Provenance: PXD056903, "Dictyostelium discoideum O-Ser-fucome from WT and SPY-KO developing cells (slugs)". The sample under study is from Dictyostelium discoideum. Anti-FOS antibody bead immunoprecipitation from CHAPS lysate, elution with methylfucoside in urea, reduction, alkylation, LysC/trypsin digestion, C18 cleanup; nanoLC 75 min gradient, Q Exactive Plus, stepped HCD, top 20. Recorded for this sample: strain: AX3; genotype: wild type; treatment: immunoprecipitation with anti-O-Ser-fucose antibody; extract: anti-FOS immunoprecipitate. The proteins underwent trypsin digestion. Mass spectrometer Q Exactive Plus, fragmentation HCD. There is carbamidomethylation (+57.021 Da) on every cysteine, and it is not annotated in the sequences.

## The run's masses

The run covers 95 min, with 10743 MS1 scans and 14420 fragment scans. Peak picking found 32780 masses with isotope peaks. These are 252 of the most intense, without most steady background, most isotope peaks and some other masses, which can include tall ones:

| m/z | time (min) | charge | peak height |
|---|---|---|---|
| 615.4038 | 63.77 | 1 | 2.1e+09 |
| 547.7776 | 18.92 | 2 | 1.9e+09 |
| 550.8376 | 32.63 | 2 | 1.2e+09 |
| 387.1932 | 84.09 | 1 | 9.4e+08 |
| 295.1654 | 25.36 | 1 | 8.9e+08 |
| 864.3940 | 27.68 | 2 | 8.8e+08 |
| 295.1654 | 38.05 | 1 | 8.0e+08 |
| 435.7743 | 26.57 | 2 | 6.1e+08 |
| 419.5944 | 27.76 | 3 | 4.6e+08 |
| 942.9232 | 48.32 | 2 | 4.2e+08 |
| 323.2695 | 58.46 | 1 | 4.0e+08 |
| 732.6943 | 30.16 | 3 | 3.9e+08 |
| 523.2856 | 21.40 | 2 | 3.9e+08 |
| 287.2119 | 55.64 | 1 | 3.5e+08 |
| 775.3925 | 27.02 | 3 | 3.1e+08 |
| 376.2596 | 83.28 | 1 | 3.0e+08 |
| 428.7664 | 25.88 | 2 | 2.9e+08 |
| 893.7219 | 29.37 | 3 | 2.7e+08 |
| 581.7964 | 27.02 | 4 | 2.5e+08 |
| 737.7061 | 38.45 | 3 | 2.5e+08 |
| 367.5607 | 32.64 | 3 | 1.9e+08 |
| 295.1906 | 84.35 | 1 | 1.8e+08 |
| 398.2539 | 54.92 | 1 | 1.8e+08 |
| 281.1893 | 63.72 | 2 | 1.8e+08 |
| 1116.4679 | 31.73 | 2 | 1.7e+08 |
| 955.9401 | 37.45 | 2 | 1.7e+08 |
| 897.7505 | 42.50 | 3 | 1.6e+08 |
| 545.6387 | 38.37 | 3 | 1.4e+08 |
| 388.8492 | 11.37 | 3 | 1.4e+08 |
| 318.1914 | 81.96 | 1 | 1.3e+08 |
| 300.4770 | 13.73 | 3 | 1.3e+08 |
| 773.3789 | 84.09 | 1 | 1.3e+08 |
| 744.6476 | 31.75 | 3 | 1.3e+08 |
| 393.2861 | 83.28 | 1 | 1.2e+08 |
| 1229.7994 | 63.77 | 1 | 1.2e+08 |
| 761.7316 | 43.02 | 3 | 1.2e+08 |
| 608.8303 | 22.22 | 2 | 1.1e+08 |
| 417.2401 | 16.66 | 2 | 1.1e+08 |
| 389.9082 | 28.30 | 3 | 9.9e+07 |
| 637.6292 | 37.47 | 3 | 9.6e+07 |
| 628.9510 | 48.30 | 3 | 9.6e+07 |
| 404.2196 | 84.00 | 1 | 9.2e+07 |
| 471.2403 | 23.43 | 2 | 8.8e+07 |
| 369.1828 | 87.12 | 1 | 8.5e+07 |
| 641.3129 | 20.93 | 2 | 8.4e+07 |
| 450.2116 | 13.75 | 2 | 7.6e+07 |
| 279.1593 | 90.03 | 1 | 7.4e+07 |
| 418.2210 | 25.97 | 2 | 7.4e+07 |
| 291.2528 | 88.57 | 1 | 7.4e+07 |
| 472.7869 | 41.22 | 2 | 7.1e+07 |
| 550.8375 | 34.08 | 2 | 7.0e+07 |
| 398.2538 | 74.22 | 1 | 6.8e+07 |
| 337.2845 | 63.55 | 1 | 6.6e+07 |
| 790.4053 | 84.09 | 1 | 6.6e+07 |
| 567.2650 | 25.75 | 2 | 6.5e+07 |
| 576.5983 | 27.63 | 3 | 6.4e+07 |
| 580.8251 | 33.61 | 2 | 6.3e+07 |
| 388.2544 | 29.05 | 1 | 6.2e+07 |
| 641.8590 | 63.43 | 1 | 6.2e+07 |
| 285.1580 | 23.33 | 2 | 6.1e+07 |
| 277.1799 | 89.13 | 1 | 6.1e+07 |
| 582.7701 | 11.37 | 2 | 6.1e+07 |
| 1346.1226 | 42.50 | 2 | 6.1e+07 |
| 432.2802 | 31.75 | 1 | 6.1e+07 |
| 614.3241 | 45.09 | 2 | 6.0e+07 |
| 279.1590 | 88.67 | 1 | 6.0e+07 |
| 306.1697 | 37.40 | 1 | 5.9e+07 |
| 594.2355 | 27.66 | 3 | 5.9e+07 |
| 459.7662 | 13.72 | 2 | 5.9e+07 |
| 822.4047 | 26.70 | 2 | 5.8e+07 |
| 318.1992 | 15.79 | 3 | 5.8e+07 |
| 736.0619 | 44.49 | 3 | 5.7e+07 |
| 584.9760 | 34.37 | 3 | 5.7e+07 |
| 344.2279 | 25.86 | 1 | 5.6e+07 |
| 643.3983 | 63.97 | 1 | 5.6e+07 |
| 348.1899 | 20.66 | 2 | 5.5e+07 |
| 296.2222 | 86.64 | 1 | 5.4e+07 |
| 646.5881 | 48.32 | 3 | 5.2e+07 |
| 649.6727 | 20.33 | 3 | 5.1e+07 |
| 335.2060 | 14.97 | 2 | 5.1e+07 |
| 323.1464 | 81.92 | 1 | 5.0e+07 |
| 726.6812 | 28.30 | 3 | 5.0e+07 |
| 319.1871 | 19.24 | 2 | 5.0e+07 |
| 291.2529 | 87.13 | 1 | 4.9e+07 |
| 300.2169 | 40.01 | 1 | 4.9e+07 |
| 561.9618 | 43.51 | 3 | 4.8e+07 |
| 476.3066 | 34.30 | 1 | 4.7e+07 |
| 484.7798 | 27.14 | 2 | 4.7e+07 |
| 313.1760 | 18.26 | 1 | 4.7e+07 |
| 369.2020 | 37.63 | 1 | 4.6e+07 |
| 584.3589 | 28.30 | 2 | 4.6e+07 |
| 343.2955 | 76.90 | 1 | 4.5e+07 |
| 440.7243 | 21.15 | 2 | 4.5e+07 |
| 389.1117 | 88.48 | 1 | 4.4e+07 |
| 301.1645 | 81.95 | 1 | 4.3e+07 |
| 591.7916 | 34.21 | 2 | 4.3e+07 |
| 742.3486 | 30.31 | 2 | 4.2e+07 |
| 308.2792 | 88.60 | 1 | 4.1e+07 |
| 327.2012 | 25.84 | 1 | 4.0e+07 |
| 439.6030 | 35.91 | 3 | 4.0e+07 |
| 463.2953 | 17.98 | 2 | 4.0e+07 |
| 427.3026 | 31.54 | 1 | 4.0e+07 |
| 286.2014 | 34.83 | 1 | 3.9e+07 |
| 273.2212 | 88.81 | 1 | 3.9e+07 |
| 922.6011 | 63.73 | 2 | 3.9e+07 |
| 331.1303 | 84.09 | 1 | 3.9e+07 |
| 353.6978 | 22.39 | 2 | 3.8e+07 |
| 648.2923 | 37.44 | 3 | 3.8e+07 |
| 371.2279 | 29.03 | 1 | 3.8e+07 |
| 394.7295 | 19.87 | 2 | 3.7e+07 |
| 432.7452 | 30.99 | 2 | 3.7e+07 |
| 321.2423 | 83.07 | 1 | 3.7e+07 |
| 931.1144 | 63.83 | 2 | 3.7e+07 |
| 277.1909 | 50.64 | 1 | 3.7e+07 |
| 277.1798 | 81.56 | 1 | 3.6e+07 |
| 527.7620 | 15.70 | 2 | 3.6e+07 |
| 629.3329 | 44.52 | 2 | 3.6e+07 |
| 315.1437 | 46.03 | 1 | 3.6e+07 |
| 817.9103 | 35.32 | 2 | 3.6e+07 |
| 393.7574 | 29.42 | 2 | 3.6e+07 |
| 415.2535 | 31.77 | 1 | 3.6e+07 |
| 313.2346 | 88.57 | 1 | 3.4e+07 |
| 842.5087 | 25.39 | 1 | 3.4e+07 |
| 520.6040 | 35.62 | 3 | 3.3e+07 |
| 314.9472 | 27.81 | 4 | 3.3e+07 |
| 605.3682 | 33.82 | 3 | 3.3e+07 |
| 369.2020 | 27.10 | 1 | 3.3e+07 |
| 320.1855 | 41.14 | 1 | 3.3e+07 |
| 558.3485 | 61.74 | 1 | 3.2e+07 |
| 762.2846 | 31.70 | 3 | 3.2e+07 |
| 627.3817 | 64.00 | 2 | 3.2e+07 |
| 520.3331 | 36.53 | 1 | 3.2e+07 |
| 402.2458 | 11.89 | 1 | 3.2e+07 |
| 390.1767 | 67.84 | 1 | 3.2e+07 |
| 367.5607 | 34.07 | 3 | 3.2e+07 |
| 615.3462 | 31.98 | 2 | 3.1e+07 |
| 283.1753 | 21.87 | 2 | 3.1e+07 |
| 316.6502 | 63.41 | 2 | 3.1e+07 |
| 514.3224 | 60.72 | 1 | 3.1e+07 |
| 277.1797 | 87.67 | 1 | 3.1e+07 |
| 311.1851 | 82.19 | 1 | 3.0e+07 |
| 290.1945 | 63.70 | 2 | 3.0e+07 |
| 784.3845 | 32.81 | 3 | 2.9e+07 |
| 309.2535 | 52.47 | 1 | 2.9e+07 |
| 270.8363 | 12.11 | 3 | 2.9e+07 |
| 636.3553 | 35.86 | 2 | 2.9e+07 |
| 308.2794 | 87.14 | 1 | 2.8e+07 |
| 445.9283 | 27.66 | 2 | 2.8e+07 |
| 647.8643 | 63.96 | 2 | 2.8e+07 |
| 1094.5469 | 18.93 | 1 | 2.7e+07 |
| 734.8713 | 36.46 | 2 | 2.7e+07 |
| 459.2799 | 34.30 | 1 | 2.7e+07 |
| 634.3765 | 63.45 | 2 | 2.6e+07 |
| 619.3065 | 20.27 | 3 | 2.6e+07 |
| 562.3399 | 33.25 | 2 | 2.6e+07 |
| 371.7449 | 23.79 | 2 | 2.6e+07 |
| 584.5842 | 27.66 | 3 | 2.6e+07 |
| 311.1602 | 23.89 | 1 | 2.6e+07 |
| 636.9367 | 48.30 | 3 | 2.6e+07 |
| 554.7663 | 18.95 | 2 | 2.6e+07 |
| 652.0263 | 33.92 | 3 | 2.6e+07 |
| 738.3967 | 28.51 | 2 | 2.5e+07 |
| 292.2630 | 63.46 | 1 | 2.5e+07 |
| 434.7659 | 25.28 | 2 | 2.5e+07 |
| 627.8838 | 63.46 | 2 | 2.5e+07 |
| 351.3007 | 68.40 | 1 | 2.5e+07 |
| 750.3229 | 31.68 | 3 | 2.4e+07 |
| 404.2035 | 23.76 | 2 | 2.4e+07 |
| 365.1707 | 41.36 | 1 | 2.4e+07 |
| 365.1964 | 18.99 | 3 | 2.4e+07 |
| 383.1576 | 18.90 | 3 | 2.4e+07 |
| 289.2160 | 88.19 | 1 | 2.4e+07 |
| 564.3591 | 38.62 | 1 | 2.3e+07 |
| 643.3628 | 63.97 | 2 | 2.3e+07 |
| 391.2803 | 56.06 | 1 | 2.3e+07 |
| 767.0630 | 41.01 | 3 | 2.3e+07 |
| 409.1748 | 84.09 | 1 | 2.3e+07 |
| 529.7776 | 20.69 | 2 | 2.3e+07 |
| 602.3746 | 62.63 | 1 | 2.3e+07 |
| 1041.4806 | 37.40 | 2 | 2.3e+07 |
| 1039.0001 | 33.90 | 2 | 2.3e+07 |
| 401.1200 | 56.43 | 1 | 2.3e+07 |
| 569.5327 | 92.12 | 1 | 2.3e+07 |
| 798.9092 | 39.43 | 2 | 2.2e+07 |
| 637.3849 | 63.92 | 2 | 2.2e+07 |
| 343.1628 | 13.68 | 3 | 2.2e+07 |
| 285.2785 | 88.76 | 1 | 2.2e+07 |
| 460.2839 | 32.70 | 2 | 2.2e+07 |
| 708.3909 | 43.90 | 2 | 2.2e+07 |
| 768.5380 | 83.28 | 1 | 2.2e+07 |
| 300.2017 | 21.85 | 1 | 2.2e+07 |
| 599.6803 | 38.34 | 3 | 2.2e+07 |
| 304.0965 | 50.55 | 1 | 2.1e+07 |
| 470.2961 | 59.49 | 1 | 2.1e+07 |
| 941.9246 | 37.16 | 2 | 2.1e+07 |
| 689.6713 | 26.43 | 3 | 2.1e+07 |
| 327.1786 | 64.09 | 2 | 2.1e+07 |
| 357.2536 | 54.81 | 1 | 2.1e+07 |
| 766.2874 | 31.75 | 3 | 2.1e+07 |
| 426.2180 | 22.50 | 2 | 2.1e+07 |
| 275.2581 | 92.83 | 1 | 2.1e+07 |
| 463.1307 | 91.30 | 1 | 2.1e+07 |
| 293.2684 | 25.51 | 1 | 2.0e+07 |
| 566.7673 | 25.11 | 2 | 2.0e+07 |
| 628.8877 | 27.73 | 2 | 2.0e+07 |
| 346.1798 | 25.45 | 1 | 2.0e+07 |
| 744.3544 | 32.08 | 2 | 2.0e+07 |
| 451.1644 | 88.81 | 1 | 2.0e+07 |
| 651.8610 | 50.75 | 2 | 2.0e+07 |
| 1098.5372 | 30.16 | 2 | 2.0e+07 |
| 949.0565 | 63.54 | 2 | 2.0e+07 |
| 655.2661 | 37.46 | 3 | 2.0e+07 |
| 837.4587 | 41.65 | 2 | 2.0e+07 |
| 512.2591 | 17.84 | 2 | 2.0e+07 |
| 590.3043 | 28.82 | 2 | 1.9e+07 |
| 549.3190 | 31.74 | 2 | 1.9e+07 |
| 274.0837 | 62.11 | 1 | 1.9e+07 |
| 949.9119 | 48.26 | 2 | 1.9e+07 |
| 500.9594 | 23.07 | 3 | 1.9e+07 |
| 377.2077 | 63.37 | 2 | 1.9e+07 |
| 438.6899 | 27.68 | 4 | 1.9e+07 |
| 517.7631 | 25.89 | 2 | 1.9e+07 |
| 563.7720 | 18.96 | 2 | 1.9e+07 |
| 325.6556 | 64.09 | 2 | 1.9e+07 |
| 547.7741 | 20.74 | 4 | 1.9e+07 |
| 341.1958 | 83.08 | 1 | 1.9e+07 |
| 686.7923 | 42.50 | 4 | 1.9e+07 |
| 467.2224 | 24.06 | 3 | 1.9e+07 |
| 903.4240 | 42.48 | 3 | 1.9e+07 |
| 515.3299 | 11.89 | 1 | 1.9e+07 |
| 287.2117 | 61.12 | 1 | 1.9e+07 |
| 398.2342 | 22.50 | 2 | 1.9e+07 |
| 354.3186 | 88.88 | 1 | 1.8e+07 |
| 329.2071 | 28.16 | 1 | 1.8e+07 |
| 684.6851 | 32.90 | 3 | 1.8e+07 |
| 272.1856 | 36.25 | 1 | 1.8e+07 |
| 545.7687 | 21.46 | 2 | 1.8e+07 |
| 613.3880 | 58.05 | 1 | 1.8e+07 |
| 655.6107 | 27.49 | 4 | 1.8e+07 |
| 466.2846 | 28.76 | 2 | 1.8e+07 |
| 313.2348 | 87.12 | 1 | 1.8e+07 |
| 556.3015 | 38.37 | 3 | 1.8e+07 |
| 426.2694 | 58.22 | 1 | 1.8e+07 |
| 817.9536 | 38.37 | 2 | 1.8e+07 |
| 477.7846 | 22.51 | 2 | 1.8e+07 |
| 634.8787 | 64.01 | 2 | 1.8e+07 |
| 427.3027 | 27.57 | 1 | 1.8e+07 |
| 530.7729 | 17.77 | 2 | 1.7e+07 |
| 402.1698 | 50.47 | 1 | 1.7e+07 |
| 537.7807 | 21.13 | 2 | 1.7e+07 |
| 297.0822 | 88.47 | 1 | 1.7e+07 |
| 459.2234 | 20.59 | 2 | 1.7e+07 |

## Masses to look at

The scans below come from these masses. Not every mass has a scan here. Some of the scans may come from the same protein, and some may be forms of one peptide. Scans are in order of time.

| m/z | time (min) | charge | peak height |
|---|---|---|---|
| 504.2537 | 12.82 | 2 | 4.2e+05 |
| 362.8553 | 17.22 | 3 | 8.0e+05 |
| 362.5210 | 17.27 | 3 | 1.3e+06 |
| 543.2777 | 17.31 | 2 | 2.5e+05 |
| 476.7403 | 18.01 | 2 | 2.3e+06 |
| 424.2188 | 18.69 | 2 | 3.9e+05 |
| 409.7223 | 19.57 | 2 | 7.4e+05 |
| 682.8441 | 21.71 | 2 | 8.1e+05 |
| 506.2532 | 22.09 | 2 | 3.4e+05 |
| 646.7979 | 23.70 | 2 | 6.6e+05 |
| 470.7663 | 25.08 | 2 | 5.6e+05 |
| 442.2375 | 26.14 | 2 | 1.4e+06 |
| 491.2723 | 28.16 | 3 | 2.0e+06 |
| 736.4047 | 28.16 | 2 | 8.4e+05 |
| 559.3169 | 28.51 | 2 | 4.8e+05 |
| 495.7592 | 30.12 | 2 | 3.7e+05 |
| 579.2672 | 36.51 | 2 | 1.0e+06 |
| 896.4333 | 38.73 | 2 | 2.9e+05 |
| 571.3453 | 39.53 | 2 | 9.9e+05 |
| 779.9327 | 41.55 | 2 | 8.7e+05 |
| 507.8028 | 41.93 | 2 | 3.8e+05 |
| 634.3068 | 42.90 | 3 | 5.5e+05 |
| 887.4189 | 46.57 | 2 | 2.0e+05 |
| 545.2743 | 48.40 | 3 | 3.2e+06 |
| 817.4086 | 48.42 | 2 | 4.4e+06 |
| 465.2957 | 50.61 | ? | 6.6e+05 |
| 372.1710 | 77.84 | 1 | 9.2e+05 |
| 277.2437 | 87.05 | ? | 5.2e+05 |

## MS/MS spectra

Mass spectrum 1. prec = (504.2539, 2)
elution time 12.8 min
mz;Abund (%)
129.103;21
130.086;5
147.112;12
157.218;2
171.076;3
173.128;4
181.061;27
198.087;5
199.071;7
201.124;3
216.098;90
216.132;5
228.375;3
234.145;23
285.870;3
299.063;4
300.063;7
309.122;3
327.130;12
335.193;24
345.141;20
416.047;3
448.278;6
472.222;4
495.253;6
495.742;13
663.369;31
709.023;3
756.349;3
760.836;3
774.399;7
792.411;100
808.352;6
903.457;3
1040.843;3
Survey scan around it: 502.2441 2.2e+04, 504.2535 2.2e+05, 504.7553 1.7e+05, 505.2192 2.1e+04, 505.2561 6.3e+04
Candidates:
- SQESQLTSK (confidence 99%)
Protein: Uncharacterized protein (DDB_G0288013, Q54JJ4)
Ions assigned: 129.103 (y1-H2O), 130.086 (y1-NH3), 147.112 (y1), 198.087 (b2-H2O), 199.071 (b2-NH3), 216.098 (b2), 216.132 (y2-H2O), 234.145 (y2), 327.130 (b3-H2O), 335.193 (y3), 345.141 (b3), 448.278 (y4), 495.253 (p-H2O 2+), 495.742 (p-NH3 2+), 663.369 (y6), 756.349 (b7-H2O), 774.399 (y7-H2O), 792.411 (y7)

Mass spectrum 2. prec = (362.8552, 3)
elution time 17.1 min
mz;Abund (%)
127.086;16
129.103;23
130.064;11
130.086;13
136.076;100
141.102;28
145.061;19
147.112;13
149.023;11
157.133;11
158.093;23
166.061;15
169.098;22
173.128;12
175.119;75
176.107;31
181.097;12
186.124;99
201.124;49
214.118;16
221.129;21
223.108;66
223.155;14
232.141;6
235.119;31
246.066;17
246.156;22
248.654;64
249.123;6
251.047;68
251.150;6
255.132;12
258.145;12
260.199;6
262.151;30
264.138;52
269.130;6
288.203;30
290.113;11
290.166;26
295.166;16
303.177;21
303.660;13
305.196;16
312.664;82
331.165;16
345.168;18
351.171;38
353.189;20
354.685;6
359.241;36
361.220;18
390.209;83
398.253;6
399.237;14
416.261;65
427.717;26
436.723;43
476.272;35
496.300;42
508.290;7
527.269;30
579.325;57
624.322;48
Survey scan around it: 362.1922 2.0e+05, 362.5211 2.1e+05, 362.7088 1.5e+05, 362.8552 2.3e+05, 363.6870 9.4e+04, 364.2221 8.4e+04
Candidates:
- NVFTPHSAGR selected as M+1 (confidence 99%)
Protein: Small ribosomal subunit protein uS7 (rps5, Q54MA6)
Ions assigned: 158.093 (y1-NH3), 175.119 (y1), 186.124 (a2), 214.118 (b2), 232.141 (y2), 255.132 (y5-H2O 2+), 264.138 (y5 2+), 303.177 (y3), 303.660 (y6-H2O 2+), 312.664 (y6 2+), 390.209 (y4), 436.723 (y8 2+), 527.269 (y5), 624.322 (y6)

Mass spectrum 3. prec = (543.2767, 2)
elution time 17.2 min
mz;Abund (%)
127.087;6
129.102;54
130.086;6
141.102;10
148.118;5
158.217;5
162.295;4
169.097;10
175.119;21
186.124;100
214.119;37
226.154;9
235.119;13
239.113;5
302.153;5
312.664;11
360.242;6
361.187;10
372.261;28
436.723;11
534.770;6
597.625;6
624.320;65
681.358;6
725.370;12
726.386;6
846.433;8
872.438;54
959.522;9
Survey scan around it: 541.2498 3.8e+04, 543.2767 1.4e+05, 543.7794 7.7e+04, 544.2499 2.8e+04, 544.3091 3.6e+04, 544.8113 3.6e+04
Candidates:
- NVFTPHSAGR (confidence 90%)
Protein: Small ribosomal subunit protein uS7 (rps5, Q54MA6)
Ions assigned: 175.119 (y1), 186.124 (a2), 214.119 (b2), 235.119 (internal PH), 312.664 (y6 2+), 361.187 (b3), 436.723 (y8 2+), 534.770 (p-NH3 2+), 624.320 (y6), 725.370 (y7), 872.438 (y8)

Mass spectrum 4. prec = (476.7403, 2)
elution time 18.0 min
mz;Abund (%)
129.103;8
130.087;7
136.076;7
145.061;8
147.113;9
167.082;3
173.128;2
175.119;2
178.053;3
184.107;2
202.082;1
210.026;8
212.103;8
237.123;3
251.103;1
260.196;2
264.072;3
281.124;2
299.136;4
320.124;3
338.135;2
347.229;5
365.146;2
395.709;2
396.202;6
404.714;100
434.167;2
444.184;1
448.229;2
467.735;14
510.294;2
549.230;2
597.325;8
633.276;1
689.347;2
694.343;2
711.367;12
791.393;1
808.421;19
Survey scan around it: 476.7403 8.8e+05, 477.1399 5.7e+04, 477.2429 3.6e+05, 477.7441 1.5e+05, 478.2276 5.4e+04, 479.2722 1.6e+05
Candidates:
- GSPNSYSIK (confidence 99%)
Protein: Small ribosomal subunit protein uS7 (rps5, Q54MA6)
Ions assigned: 129.103 (y1-H2O), 130.087 (y1-NH3), 136.076 (imm(Y)), 145.061 (b2), 147.113 (y1), 184.107 (internal PN-CO), 202.082 (internal NS), 212.103 (internal PN), 251.103 (internal SY), 260.196 (y2), 281.124 (internal SPN-H2O), 299.136 (internal SPN), 320.124 (internal SYS-H2O), 338.135 (internal SYS), 347.229 (y3), 365.146 (internal NSY), 395.709 (y7-H2O 2+), 396.202 (y7-NH3 2+), 404.714 (y7 2+), 448.229 (y8 2+), 467.735 (p-H2O 2+), 510.294 (y4), 549.230 (internal PNSYS), 597.325 (y5), 694.343 (y6-NH3), 711.367 (y6), 791.393 (y7-NH3), 808.421 (y7)

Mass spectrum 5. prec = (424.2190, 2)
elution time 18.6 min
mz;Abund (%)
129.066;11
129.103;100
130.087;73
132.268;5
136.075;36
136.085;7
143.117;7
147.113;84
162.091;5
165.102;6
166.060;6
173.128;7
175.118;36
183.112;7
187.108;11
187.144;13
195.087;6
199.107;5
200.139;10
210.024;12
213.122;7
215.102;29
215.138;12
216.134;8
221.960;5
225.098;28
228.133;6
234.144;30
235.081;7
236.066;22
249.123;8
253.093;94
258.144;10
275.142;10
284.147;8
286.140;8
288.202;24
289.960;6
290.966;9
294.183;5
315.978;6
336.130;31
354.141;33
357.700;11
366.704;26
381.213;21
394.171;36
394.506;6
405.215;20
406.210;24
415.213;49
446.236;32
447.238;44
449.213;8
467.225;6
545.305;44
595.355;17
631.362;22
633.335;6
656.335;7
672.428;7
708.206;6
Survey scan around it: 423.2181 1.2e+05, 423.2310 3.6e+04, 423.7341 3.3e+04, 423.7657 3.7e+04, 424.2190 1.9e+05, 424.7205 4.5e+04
Candidates:
- DHTIFSK (confidence 99%)
Protein: Large ribosomal subunit protein bL27m (mrpl27, Q54XK0)
Ions assigned: 129.103 (y1-H2O), 130.087 (y1-NH3), 147.113 (y1), 187.144 (internal TI-CO), 215.138 (internal TI), 216.134 (y2-H2O), 225.098 (a2), 234.144 (y2), 235.081 (b2-H2O), 253.093 (b2), 336.130 (b3-H2O), 354.141 (b3), 357.700 (y6-H2O 2+), 366.704 (y6 2+), 381.213 (y3), 415.213 (p-H2O 2+), 449.213 (b4-H2O), 467.225 (b4)

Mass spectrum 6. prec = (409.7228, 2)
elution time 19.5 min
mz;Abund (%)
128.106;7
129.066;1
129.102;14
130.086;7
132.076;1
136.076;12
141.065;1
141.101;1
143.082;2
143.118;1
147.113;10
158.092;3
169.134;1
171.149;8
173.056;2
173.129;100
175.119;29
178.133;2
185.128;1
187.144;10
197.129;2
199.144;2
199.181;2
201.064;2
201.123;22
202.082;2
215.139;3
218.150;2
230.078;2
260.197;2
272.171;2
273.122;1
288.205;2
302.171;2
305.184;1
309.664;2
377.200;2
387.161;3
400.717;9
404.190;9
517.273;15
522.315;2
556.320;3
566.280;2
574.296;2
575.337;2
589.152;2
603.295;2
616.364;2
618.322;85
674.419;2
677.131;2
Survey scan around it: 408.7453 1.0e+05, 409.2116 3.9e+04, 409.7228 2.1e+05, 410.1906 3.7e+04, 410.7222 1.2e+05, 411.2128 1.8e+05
Candidates:
- SITLNDR (confidence 55%)
- anything else (confidence 45%)
Protein: Uncharacterized protein (DDB_G0289027, Q54I40), if the peptide is right
Ions assigned: 158.092 (y1-NH3), 173.129 (a2), 175.119 (y1), 187.144 (internal IT-CO), 197.129 (internal IT-H2O), 201.123 (b2), 202.082 (internal ND-CO), 215.139 (internal IT), 230.078 (internal ND), 273.122 (y2-NH3), 302.171 (b3), 309.664 (y5 2+), 387.161 (y3-NH3), 400.717 (p-H2O 2+), 404.190 (y3), 517.273 (y4), 618.322 (y5)

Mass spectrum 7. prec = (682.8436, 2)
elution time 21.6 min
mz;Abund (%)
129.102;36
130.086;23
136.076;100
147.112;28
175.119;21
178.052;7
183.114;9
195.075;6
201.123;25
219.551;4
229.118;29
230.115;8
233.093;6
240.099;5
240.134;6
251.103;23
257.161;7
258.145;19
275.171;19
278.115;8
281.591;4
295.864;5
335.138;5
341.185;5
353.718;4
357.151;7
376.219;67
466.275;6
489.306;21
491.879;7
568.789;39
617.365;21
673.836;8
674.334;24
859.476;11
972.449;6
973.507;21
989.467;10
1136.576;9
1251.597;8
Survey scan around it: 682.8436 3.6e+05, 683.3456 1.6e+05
Candidates:
- IDYNNQQITQK (confidence 99%)
Protein: Uncharacterized protein (DDB_G0288013, Q54JJ4)
Ions assigned: 129.102 (y1-H2O), 130.086 (y1-NH3), 136.076 (imm(Y)), 147.112 (y1), 201.123 (a2), 229.118 (b2), 230.115 (internal TQ), 257.161 (y2-H2O), 258.145 (y2-NH3), 275.171 (y2), 278.115 (internal YN), 357.151 (internal NNQ), 376.219 (y3), 489.306 (y4), 568.789 (y9 2+), 617.365 (y5), 673.836 (p-H2O 2+), 674.334 (p-NH3 2+), 859.476 (y7), 972.449 (b8-NH3), 973.507 (y8), 989.467 (b8), 1136.576 (y9), 1251.597 (y10)

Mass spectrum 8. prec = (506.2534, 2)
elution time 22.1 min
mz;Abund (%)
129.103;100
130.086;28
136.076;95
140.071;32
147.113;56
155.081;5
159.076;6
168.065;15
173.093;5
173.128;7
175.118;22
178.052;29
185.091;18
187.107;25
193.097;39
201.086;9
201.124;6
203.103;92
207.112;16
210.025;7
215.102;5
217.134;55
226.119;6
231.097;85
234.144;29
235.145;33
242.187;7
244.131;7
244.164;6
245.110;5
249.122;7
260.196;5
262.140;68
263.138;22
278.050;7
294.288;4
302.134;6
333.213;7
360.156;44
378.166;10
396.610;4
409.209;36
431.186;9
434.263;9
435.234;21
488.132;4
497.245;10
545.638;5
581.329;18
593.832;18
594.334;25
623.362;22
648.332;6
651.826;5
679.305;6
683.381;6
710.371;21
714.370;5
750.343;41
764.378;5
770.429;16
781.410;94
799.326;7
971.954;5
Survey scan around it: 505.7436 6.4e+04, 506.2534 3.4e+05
Candidates:
- TEAEFTVSK (confidence 99%)
Protein: Probable succinyl-CoA:3-ketoacid coenzyme A transferase, mitochondrial (oxct1, Q54JD9)
Ions assigned: 129.103 (y1-H2O), 130.086 (y1-NH3), 147.113 (y1), 203.103 (a2), 231.097 (b2), 234.144 (y2), 302.134 (b3), 333.213 (y3), 360.156 (internal EFT-H2O), 378.166 (internal EFT), 434.263 (y4), 497.245 (p-H2O 2+), 581.329 (y5), 710.371 (y6), 764.378 (y7-NH3), 781.410 (y7)

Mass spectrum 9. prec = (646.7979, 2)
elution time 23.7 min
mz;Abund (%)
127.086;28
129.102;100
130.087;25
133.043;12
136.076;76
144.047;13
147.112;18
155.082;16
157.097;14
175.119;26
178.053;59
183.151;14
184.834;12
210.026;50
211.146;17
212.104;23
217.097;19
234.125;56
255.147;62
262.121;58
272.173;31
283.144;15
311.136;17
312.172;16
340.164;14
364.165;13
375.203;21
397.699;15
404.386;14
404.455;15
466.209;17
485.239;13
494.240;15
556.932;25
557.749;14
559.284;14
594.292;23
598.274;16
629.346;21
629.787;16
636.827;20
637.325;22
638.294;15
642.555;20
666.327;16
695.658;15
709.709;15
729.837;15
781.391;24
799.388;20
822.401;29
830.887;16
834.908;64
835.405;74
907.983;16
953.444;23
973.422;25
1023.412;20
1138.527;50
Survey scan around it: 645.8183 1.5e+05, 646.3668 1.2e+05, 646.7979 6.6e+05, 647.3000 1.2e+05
Candidates:
- GPGGAMDLTSSGSR (confidence 90%)
Protein: Probable succinyl-CoA:3-ketoacid coenzyme A transferase, mitochondrial (oxct1, Q54JD9)
Ions assigned: 127.086 (a2), 155.082 (b2), 175.119 (y1), 212.104 (b3), 340.164 (b5), 594.292 (y6), 638.294 (p-NH3 2+), 822.401 (y8), 953.444 (y9), 1138.527 (y12)

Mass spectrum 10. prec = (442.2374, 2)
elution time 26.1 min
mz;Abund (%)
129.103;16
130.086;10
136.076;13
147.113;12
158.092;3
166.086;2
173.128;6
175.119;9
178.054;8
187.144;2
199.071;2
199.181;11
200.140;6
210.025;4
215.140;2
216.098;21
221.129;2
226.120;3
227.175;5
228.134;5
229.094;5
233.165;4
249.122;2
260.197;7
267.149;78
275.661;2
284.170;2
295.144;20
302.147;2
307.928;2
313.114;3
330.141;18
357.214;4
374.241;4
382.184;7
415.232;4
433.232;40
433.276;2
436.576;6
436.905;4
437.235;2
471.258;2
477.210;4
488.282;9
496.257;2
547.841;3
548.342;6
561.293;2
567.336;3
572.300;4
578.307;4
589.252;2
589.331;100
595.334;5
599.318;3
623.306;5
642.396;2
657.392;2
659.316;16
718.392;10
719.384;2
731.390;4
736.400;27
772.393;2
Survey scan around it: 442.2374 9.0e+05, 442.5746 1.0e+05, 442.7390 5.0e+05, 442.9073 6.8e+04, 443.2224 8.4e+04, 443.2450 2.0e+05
Candidates:
- FFTNNIK (confidence 99%)
Protein: Uncharacterized protein (DDB_G0288013, Q54JJ4)
Ions assigned: 129.103 (y1-H2O), 130.086 (y1-NH3), 147.113 (y1), 200.140 (internal NI-CO), 216.098 (internal TN), 221.129 (internal FT-CO), 228.134 (internal NI), 229.094 (internal NN), 249.122 (internal FT), 260.197 (y2), 267.149 (a2), 295.144 (b2), 330.141 (internal TNN), 357.214 (y3-NH3), 374.241 (y3), 433.232 (p-H2O 2+), 471.258 (y4-NH3), 477.210 (internal FTNN), 488.282 (y4), 572.300 (y5-NH3), 589.331 (y5), 718.392 (y6-H2O), 736.400 (y6)

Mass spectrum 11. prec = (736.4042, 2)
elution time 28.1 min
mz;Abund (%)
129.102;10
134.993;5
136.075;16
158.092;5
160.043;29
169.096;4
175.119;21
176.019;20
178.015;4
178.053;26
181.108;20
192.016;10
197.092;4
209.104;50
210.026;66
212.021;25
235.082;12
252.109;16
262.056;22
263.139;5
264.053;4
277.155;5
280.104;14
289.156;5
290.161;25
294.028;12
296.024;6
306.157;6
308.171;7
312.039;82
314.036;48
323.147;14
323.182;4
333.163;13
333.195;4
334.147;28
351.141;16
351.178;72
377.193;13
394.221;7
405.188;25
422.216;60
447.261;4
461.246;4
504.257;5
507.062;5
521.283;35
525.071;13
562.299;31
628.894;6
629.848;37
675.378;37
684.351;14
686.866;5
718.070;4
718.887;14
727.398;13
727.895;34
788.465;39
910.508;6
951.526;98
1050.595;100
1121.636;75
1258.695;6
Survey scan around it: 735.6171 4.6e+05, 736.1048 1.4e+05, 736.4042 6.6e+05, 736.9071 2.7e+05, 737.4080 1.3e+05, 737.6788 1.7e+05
Candidates:
- VNHAVYLLTQGTR (confidence 99%)
Protein: Small ribosomal subunit protein uS7 (rps5, Q54MA6)
Ions assigned: 136.075 (imm(Y)), 158.092 (y1-NH3), 175.119 (y1), 181.108 (internal HA-CO), 197.092 (b2-NH3), 209.104 (internal HA), 252.109 (internal NH), 263.139 (internal VY), 277.155 (internal YL), 308.171 (internal HAV), 323.147 (internal NHA), 323.182 (a3), 333.163 (b3-H2O), 333.195 (y3), 334.147 (b3-NH3), 351.178 (b3), 394.221 (a4), 405.188 (b4-NH3), 422.216 (b4), 447.261 (internal AVYL), 461.246 (y4), 504.257 (b5-NH3), 521.283 (b5), 562.299 (y5), 629.848 (y11 2+), 675.378 (y6), 684.351 (b6), 686.866 (y12 2+), 727.398 (p-H2O 2+), 727.895 (p-NH3 2+), 788.465 (y7), 910.508 (b8), 951.526 (y8), 1050.595 (y9), 1121.636 (y10), 1258.695 (y11)

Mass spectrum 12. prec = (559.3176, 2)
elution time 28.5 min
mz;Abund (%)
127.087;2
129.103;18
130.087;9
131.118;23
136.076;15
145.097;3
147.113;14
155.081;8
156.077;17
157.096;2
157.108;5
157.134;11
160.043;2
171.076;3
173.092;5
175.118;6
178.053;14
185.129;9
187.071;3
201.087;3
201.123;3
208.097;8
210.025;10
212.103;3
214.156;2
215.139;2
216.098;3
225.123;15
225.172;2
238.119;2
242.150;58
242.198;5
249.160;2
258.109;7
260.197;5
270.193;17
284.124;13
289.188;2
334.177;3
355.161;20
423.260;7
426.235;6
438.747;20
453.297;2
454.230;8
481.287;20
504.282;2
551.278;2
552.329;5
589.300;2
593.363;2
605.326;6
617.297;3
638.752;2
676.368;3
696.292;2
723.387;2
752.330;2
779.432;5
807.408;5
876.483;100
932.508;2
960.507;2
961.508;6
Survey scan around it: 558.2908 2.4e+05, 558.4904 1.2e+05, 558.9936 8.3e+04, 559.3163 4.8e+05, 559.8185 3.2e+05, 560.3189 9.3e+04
Candidates:
- IQPGEAVYLK (confidence 85%)
- anything else (confidence 15%)
Protein: Glucose-6-phosphate 1-dehydrogenase (g6pd-1, Q557D2)
Ions assigned: 127.087 (internal PG-CO), 129.103 (y1-H2O), 130.087 (y1-NH3), 136.076 (imm(Y)), 147.113 (y1), 155.081 (internal PG), 173.092 (internal EA-CO), 187.071 (internal GE), 201.087 (internal EA), 214.156 (a2), 225.123 (b2-NH3), 242.150 (b2), 258.109 (internal GEA), 260.197 (y2), 284.124 (internal PGE), 334.177 (internal AVY), 355.161 (internal PGEA), 423.260 (y3), 438.747 (y8 2+), 454.230 (internal PGEAV), 593.363 (y5), 617.297 (internal PGEAVY), 779.432 (y7), 876.483 (y8)

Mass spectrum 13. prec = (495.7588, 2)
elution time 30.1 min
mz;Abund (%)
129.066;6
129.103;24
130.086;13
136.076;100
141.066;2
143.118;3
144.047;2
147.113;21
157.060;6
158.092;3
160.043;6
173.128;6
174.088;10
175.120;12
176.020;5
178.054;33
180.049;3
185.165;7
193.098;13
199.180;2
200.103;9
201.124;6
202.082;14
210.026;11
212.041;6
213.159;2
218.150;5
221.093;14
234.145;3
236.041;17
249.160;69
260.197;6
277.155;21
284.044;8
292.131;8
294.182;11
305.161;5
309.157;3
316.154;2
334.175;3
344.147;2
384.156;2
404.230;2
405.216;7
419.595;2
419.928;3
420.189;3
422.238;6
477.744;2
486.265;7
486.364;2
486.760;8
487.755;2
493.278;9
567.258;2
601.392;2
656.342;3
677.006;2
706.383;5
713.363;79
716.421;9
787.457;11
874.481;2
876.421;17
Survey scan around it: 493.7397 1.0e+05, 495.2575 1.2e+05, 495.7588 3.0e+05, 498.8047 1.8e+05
Candidates:
- LYGYAQFK selected as M+1 (confidence 99%)
Protein: RNA-binding region RNP-1 domain-containing protein (DDB_G0279539, B0G128)
Ions assigned: 129.103 (y1-H2O), 130.086 (y1-NH3), 136.076 (imm(Y)), 147.113 (y1), 193.098 (internal YG-CO), 200.103 (internal AQ), 221.093 (internal YG), 249.160 (a2), 277.155 (b2), 292.131 (internal GYA), 294.182 (y2), 334.175 (b3), 384.156 (internal YGY), 404.230 (y3-H2O), 405.216 (y3-NH3), 420.189 (internal GYAQ), 422.238 (y3), 493.278 (y4), 656.342 (y5), 713.363 (y6), 876.421 (y7)

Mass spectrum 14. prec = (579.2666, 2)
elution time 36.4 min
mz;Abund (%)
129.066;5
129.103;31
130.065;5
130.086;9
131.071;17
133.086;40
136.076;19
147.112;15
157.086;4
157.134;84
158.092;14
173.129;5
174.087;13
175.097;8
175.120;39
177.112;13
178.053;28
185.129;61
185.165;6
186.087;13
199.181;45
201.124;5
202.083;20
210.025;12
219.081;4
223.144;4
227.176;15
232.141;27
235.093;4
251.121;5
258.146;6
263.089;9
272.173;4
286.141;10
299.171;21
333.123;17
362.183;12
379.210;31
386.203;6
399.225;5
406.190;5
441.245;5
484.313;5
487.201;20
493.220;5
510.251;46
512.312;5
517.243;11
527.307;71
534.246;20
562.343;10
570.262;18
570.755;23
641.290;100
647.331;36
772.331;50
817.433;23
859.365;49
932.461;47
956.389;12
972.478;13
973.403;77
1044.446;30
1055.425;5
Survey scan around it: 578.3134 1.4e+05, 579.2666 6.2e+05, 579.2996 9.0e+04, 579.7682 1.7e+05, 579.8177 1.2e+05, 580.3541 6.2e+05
Candidates:
- LANSMMMFGR (confidence 99%)
Protein: Small ribosomal subunit protein uS7 (rps5, Q54MA6)
Ions assigned: 157.134 (a2), 158.092 (y1-NH3), 174.087 (internal NS-CO), 175.120 (y1), 185.129 (b2), 186.087 (internal AN), 202.083 (internal NS), 219.081 (internal SM), 232.141 (y2), 235.093 (internal MM-CO), 263.089 (internal MM), 299.171 (b3), 333.123 (internal NSM), 362.183 (y3-NH3), 379.210 (y3), 386.203 (b4), 487.201 (y8 2+), 493.220 (y4-NH3), 510.251 (y4), 517.243 (b5), 570.262 (p-H2O 2+), 570.755 (p-NH3 2+), 641.290 (y5), 772.331 (y6), 859.365 (y7), 956.389 (y8-NH3), 973.403 (y8), 1044.446 (y9)

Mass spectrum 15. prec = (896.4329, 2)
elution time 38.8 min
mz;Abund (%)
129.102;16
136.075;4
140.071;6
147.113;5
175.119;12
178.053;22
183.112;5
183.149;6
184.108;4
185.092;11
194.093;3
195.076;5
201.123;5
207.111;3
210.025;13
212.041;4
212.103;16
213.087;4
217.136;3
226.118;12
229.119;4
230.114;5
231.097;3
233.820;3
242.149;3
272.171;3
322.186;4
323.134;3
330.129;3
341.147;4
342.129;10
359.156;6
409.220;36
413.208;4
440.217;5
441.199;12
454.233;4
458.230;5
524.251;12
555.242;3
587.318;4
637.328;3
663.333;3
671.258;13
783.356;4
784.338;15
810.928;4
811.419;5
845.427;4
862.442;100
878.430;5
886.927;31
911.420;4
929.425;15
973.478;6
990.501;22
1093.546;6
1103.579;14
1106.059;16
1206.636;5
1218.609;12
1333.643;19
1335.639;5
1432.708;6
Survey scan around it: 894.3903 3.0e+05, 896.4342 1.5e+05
Candidates:
- QTEVDDLQPQLDSFR selected as M+1 (confidence 99%)
Protein: Uncharacterized protein (DDB_G0288013, Q54JJ4)
Ions assigned: 175.119 (y1), 201.123 (internal EV-CO), 212.103 (b2-H2O), 213.087 (b2-NH3), 226.118 (internal QP), 229.119 (internal EV), 230.114 (b2), 231.097 (internal TE), 242.149 (internal LQ), 322.186 (y2), 330.129 (internal VDD), 341.147 (b3-H2O), 342.129 (b3-NH3), 359.156 (b3), 409.220 (y3), 440.217 (b4-H2O), 441.199 (b4-NH3), 454.233 (internal DLQP), 458.230 (b4), 524.251 (y4), 555.242 (b5-H2O), 637.328 (y5), 671.258 (b6-NH3), 783.356 (b7-H2O), 784.338 (b7-NH3), 845.427 (y7-NH3), 862.442 (y7), 886.927 (p-H2O 2+), 911.420 (b8-H2O), 929.425 (b8), 973.478 (y8-NH3), 990.501 (y8), 1103.579 (y9), 1218.609 (y10), 1333.643 (y11), 1432.708 (y12)

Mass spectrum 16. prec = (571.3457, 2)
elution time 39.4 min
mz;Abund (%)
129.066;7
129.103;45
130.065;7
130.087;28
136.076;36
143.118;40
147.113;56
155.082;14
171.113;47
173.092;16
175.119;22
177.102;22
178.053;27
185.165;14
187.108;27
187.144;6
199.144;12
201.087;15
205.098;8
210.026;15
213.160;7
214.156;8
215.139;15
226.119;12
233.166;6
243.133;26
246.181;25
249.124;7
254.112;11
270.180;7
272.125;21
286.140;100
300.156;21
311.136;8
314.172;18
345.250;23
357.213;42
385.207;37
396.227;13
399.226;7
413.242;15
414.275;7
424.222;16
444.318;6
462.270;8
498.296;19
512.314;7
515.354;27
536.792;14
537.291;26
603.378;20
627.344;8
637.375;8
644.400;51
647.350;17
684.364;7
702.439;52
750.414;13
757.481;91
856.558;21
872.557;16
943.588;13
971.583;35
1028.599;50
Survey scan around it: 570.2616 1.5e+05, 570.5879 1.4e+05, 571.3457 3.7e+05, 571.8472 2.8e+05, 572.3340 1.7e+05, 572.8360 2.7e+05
Candidates:
- IGDVLEAVVVK (confidence 99%)
Protein: RNA-binding region RNP-1 domain-containing protein (DDB_G0279539, B0G128)
Ions assigned: 129.103 (y1-H2O), 130.087 (y1-NH3), 143.118 (a2), 147.113 (y1), 171.113 (b2), 173.092 (internal EA-CO), 185.165 (internal VL-CO), 199.144 (internal VV), 201.087 (internal EA), 213.160 (internal VL), 215.139 (internal LE-CO), 243.133 (internal LE), 246.181 (y2), 270.180 (internal AVV), 272.125 (internal GDV), 286.140 (b3), 300.156 (internal EAV), 314.172 (internal LEA), 345.250 (y3), 357.213 (a4), 385.207 (b4), 399.226 (internal EAVV), 413.242 (internal VLEA), 444.318 (y4), 498.296 (b5), 515.354 (y5), 644.400 (y6), 757.481 (y7), 856.558 (y8), 971.583 (y9), 1028.599 (y10)

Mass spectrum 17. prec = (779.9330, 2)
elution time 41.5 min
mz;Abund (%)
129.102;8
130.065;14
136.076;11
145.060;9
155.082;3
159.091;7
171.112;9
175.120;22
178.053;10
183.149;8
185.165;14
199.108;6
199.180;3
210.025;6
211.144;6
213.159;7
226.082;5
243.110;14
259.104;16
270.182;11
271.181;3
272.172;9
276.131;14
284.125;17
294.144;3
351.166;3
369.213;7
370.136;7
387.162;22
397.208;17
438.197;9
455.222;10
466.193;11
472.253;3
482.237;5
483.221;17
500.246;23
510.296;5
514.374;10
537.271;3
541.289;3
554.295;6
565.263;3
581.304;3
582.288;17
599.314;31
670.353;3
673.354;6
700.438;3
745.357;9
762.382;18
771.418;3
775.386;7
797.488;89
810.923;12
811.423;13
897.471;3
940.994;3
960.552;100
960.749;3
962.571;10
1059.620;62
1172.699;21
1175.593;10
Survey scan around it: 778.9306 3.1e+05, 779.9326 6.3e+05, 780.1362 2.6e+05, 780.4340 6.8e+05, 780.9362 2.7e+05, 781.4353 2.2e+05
Candidates:
- SGNQLVYPGEIIIR (confidence 99%)
Protein: Large ribosomal subunit protein bL27m (mrpl27, Q54XK0)
Ions assigned: 136.076 (imm(Y)), 145.060 (b2), 155.082 (internal PG), 175.120 (y1), 185.165 (internal LV-CO), 213.159 (internal LV), 243.110 (internal NQ), 259.104 (b3), 271.181 (y2-NH3), 284.125 (internal PGE), 370.136 (b4-NH3), 387.162 (b4), 397.208 (internal PGEI), 472.253 (a5), 482.237 (b5-H2O), 483.221 (b5-NH3), 500.246 (b5), 510.296 (internal PGEII), 514.374 (y4), 581.304 (b6-H2O), 582.288 (b6-NH3), 599.314 (b6), 700.438 (y6), 745.357 (b7-NH3), 762.382 (b7), 771.418 (p-NH3 2+), 797.488 (y7), 960.552 (y8), 1059.620 (y9), 1172.699 (y10)

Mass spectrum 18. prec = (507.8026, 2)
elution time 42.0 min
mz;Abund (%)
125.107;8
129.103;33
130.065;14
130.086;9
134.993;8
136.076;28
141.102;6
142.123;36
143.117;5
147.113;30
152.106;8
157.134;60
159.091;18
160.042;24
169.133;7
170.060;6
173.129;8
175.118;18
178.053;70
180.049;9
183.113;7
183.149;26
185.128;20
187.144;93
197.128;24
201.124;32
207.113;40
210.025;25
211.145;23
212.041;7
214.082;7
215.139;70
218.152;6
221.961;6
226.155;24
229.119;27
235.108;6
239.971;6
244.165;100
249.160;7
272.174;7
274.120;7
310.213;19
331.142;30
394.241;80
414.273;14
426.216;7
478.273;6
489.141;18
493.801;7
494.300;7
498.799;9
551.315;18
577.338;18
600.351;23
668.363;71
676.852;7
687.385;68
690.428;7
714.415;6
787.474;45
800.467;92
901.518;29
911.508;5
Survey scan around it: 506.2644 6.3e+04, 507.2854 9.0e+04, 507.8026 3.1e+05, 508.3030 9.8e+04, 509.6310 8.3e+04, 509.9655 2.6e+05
Candidates:
- LTISWGLPK (confidence 99%)
Protein: RNA-binding region RNP-1 domain-containing protein (DDB_G0279539, B0G128)
Ions assigned: 129.103 (y1-H2O), 130.086 (y1-NH3), 147.113 (y1), 159.091 (imm(W)), 187.144 (a2), 197.128 (b2-H2O), 215.139 (b2), 226.155 (y2-H2O), 244.165 (y2), 310.213 (b3-H2O), 331.142 (internal SWG), 414.273 (y4), 498.799 (p-H2O 2+), 600.351 (y5), 687.385 (y6), 800.467 (y7), 901.518 (y8)

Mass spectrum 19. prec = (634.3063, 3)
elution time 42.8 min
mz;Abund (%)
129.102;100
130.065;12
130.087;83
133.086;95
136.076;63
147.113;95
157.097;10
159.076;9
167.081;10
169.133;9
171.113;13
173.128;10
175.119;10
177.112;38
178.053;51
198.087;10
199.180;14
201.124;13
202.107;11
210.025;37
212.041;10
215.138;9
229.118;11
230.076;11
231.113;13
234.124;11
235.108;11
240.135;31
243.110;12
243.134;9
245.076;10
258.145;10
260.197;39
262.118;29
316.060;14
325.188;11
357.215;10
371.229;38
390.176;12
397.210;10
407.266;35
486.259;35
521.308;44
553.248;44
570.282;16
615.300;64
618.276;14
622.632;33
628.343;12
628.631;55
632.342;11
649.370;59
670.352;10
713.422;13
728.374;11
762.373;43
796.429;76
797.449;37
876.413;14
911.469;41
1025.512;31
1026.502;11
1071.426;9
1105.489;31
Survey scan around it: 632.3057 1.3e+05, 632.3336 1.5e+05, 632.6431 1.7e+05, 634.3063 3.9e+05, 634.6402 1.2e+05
Candidates:
- KEIDEFNNDFQNFLK (confidence 99%)
Protein: Uncharacterized protein (DDB_G0288013, Q54JJ4)
Ions assigned: 129.102 (y1-H2O), 130.087 (y1-NH3), 147.113 (y1), 177.112 (b3-H2O 2+), 201.124 (internal ID-CO), 215.138 (internal EI-CO), 229.118 (internal ID), 230.076 (internal ND), 234.124 (internal FN-CO), 240.135 (b2-H2O), 243.110 (internal QN), 243.134 (internal EI), 245.076 (internal DE), 258.145 (b2), 260.197 (y2), 262.118 (internal FN), 325.188 (y5 2+), 371.229 (b3), 390.176 (internal FQN), 407.266 (y3), 486.259 (b4), 521.308 (y4), 553.248 (b9 2+), 570.282 (y9 2+), 615.300 (b5), 618.276 (b10-NH3 2+), 628.631 (p-NH3 3+), 632.342 (y5-NH3), 649.370 (y5), 762.373 (b6), 796.429 (y6), 876.413 (b7), 911.469 (y7), 1025.512 (y8), 1105.489 (b9)

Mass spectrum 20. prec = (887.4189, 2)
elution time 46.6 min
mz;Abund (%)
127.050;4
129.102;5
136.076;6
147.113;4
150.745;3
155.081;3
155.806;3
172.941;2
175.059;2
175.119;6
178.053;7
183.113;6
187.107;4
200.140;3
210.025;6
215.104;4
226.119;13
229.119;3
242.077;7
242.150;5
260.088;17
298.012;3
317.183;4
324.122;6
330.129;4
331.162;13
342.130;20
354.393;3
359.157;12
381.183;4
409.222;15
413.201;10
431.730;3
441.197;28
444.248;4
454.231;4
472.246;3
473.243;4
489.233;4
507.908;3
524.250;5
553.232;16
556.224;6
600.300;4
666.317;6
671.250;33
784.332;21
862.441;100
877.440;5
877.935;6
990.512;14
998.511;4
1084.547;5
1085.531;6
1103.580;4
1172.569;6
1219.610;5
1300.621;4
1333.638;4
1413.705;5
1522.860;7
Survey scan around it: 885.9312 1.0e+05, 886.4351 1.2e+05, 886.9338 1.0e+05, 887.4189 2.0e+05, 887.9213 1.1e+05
Candidates:
- [Gln->pyro-Glu]-QTEVDDLQPQLDSFR (confidence 99%)
Protein: Uncharacterized protein (DDB_G0288013, Q54JJ4)
Ions assigned: 175.119 (y1), 187.107 (internal VD-CO), 215.104 (internal VD), 226.119 (internal QP), 229.119 (internal EV), 242.150 (internal LQ), 324.122 (b3-H2O), 330.129 (internal VDD), 342.130 (b3), 409.222 (y3), 413.201 (a4), 431.730 (y7 2+), 441.197 (b4), 454.231 (internal DLQP), 524.250 (y4), 556.224 (b5), 671.250 (b6), 784.332 (b7), 862.441 (y7), 990.512 (y8), 1103.580 (y9), 1333.638 (y11)

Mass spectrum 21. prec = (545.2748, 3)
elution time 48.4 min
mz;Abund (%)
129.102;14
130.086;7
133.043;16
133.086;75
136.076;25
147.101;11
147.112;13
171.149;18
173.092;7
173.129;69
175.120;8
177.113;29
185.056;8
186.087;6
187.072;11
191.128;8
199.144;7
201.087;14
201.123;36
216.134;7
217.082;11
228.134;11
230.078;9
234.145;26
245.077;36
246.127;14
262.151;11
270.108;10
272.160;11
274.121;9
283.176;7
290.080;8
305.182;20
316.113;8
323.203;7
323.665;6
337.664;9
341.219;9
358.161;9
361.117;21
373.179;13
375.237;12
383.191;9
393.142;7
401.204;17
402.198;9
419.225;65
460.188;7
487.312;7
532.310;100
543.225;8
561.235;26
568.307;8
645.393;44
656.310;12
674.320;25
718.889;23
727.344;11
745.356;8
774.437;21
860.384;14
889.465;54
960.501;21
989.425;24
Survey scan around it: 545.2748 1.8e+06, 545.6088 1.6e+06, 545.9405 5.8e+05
Candidates:
- TVAECLADELINASK (confidence 99%)
Protein: Small ribosomal subunit protein uS7 (rps5, Q54MA6)
Ions assigned: 129.102 (y1-H2O), 130.086 (y1-NH3), 133.043 (imm(C(cam))), 147.112 (y1), 173.092 (internal AE-CO), 173.129 (a2), 186.087 (internal NA), 187.072 (internal AD), 201.087 (internal AE), 201.123 (b2), 216.134 (y2-H2O), 217.082 (internal DE-CO), 228.134 (internal IN), 234.145 (y2), 245.077 (internal DE), 246.127 (internal CL-CO), 272.160 (b3), 274.121 (internal CL), 290.080 (internal EC), 305.182 (y3), 316.113 (internal ADE), 323.203 (y6 2+), 341.219 (internal LIN), 358.161 (internal DEL), 361.117 (internal AEC), 383.191 (b4-H2O), 401.204 (b4), 402.198 (y4-NH3), 419.225 (y4), 460.188 (internal VAEC), 532.310 (y5), 543.225 (b5-H2O), 561.235 (b5), 645.393 (y6), 656.310 (b6-H2O), 674.320 (b6), 727.344 (b7-H2O), 745.356 (b7), 774.437 (y7), 860.384 (b8), 889.465 (y8), 960.501 (y9), 989.425 (b9)

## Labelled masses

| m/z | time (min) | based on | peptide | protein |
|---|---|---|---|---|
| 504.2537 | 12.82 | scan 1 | SQESQLTSK | Uncharacterized protein (Q54JJ4) |
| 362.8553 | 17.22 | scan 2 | NVFTPHSAGR selected as M+1 | rps5 |
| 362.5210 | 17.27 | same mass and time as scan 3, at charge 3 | NVFTPHSAGR | rps5 |
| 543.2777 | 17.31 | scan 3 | NVFTPHSAGR | rps5 |
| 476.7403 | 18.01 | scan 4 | GSPNSYSIK | rps5 |
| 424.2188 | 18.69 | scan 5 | DHTIFSK | mrpl27 |
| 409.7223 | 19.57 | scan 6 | SITLNDR (uncertain) | Uncharacterized protein (Q54I40), if the peptide is right |
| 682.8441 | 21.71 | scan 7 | IDYNNQQITQK | Uncharacterized protein (Q54JJ4) |
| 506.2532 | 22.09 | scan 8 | TEAEFTVSK | oxct1 |
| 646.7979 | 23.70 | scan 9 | GPGGAMDLTSSGSR | oxct1 |
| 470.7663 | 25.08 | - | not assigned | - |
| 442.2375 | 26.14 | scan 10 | FFTNNIK | Uncharacterized protein (Q54JJ4) |
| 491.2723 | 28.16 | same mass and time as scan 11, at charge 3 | VNHAVYLLTQGTR | rps5 |
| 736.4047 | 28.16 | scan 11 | VNHAVYLLTQGTR | rps5 |
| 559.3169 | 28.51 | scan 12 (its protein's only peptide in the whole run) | IQPGEAVYLK | g6pd-1 (rests on one peptide) |
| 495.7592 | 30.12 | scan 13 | LYGYAQFK selected as M+1 | RNA-binding region RNP-1 domain-containing protein (B0G128) |
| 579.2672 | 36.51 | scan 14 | LANSMMMFGR | rps5 |
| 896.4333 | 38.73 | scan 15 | QTEVDDLQPQLDSFR selected as M+1 | Uncharacterized protein (Q54JJ4) |
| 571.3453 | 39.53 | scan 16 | IGDVLEAVVVK | RNA-binding region RNP-1 domain-containing protein (B0G128) |
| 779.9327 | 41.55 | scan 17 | SGNQLVYPGEIIIR | mrpl27 |
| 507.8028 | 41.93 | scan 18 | LTISWGLPK | RNA-binding region RNP-1 domain-containing protein (B0G128) |
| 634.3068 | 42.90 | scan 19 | KEIDEFNNDFQNFLK | Uncharacterized protein (Q54JJ4) |
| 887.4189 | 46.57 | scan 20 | [Gln->pyro-Glu]-QTEVDDLQPQLDSFR | Uncharacterized protein (Q54JJ4) |
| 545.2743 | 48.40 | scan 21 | TVAECLADELINASK | rps5 |
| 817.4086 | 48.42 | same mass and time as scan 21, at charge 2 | TVAECLADELINASK | rps5 |
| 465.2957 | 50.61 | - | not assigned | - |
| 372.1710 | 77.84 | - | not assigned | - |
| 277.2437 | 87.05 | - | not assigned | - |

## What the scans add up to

- Scans 1, 7, 10, 15, 19 and 20: 5 peptides of Uncharacterized protein (DDB_G0288013, Q54JJ4). These scans cover residues 128-134, 140-174 and 235-249 of its 251 residues.
- Scans 2, 3, 4, 11, 14 and 21: 5 peptides of Small ribosomal subunit protein uS7 (rps5, Q54MA6). These scans cover residues 32-41, 58-67, 133-145 and 154-177 of its 190 residues.
- Scans 5 and 17: 2 peptides of Large ribosomal subunit protein bL27m (mrpl27, Q54XK0). These scans cover residues 50-63 and 80-86 of its 142 residues.
- Scans 8 and 9: 2 peptides of Probable succinyl-CoA:3-ketoacid coenzyme A transferase, mitochondrial (oxct1, Q54JD9). These scans cover residues 413-426 and 491-499 of its 509 residues.
- Scans 13, 16 and 18: 3 peptides of RNA-binding region RNP-1 domain-containing protein (DDB_G0279539, B0G128). These scans cover residues 33-43, 135-142 and 249-257 of its 373 residues.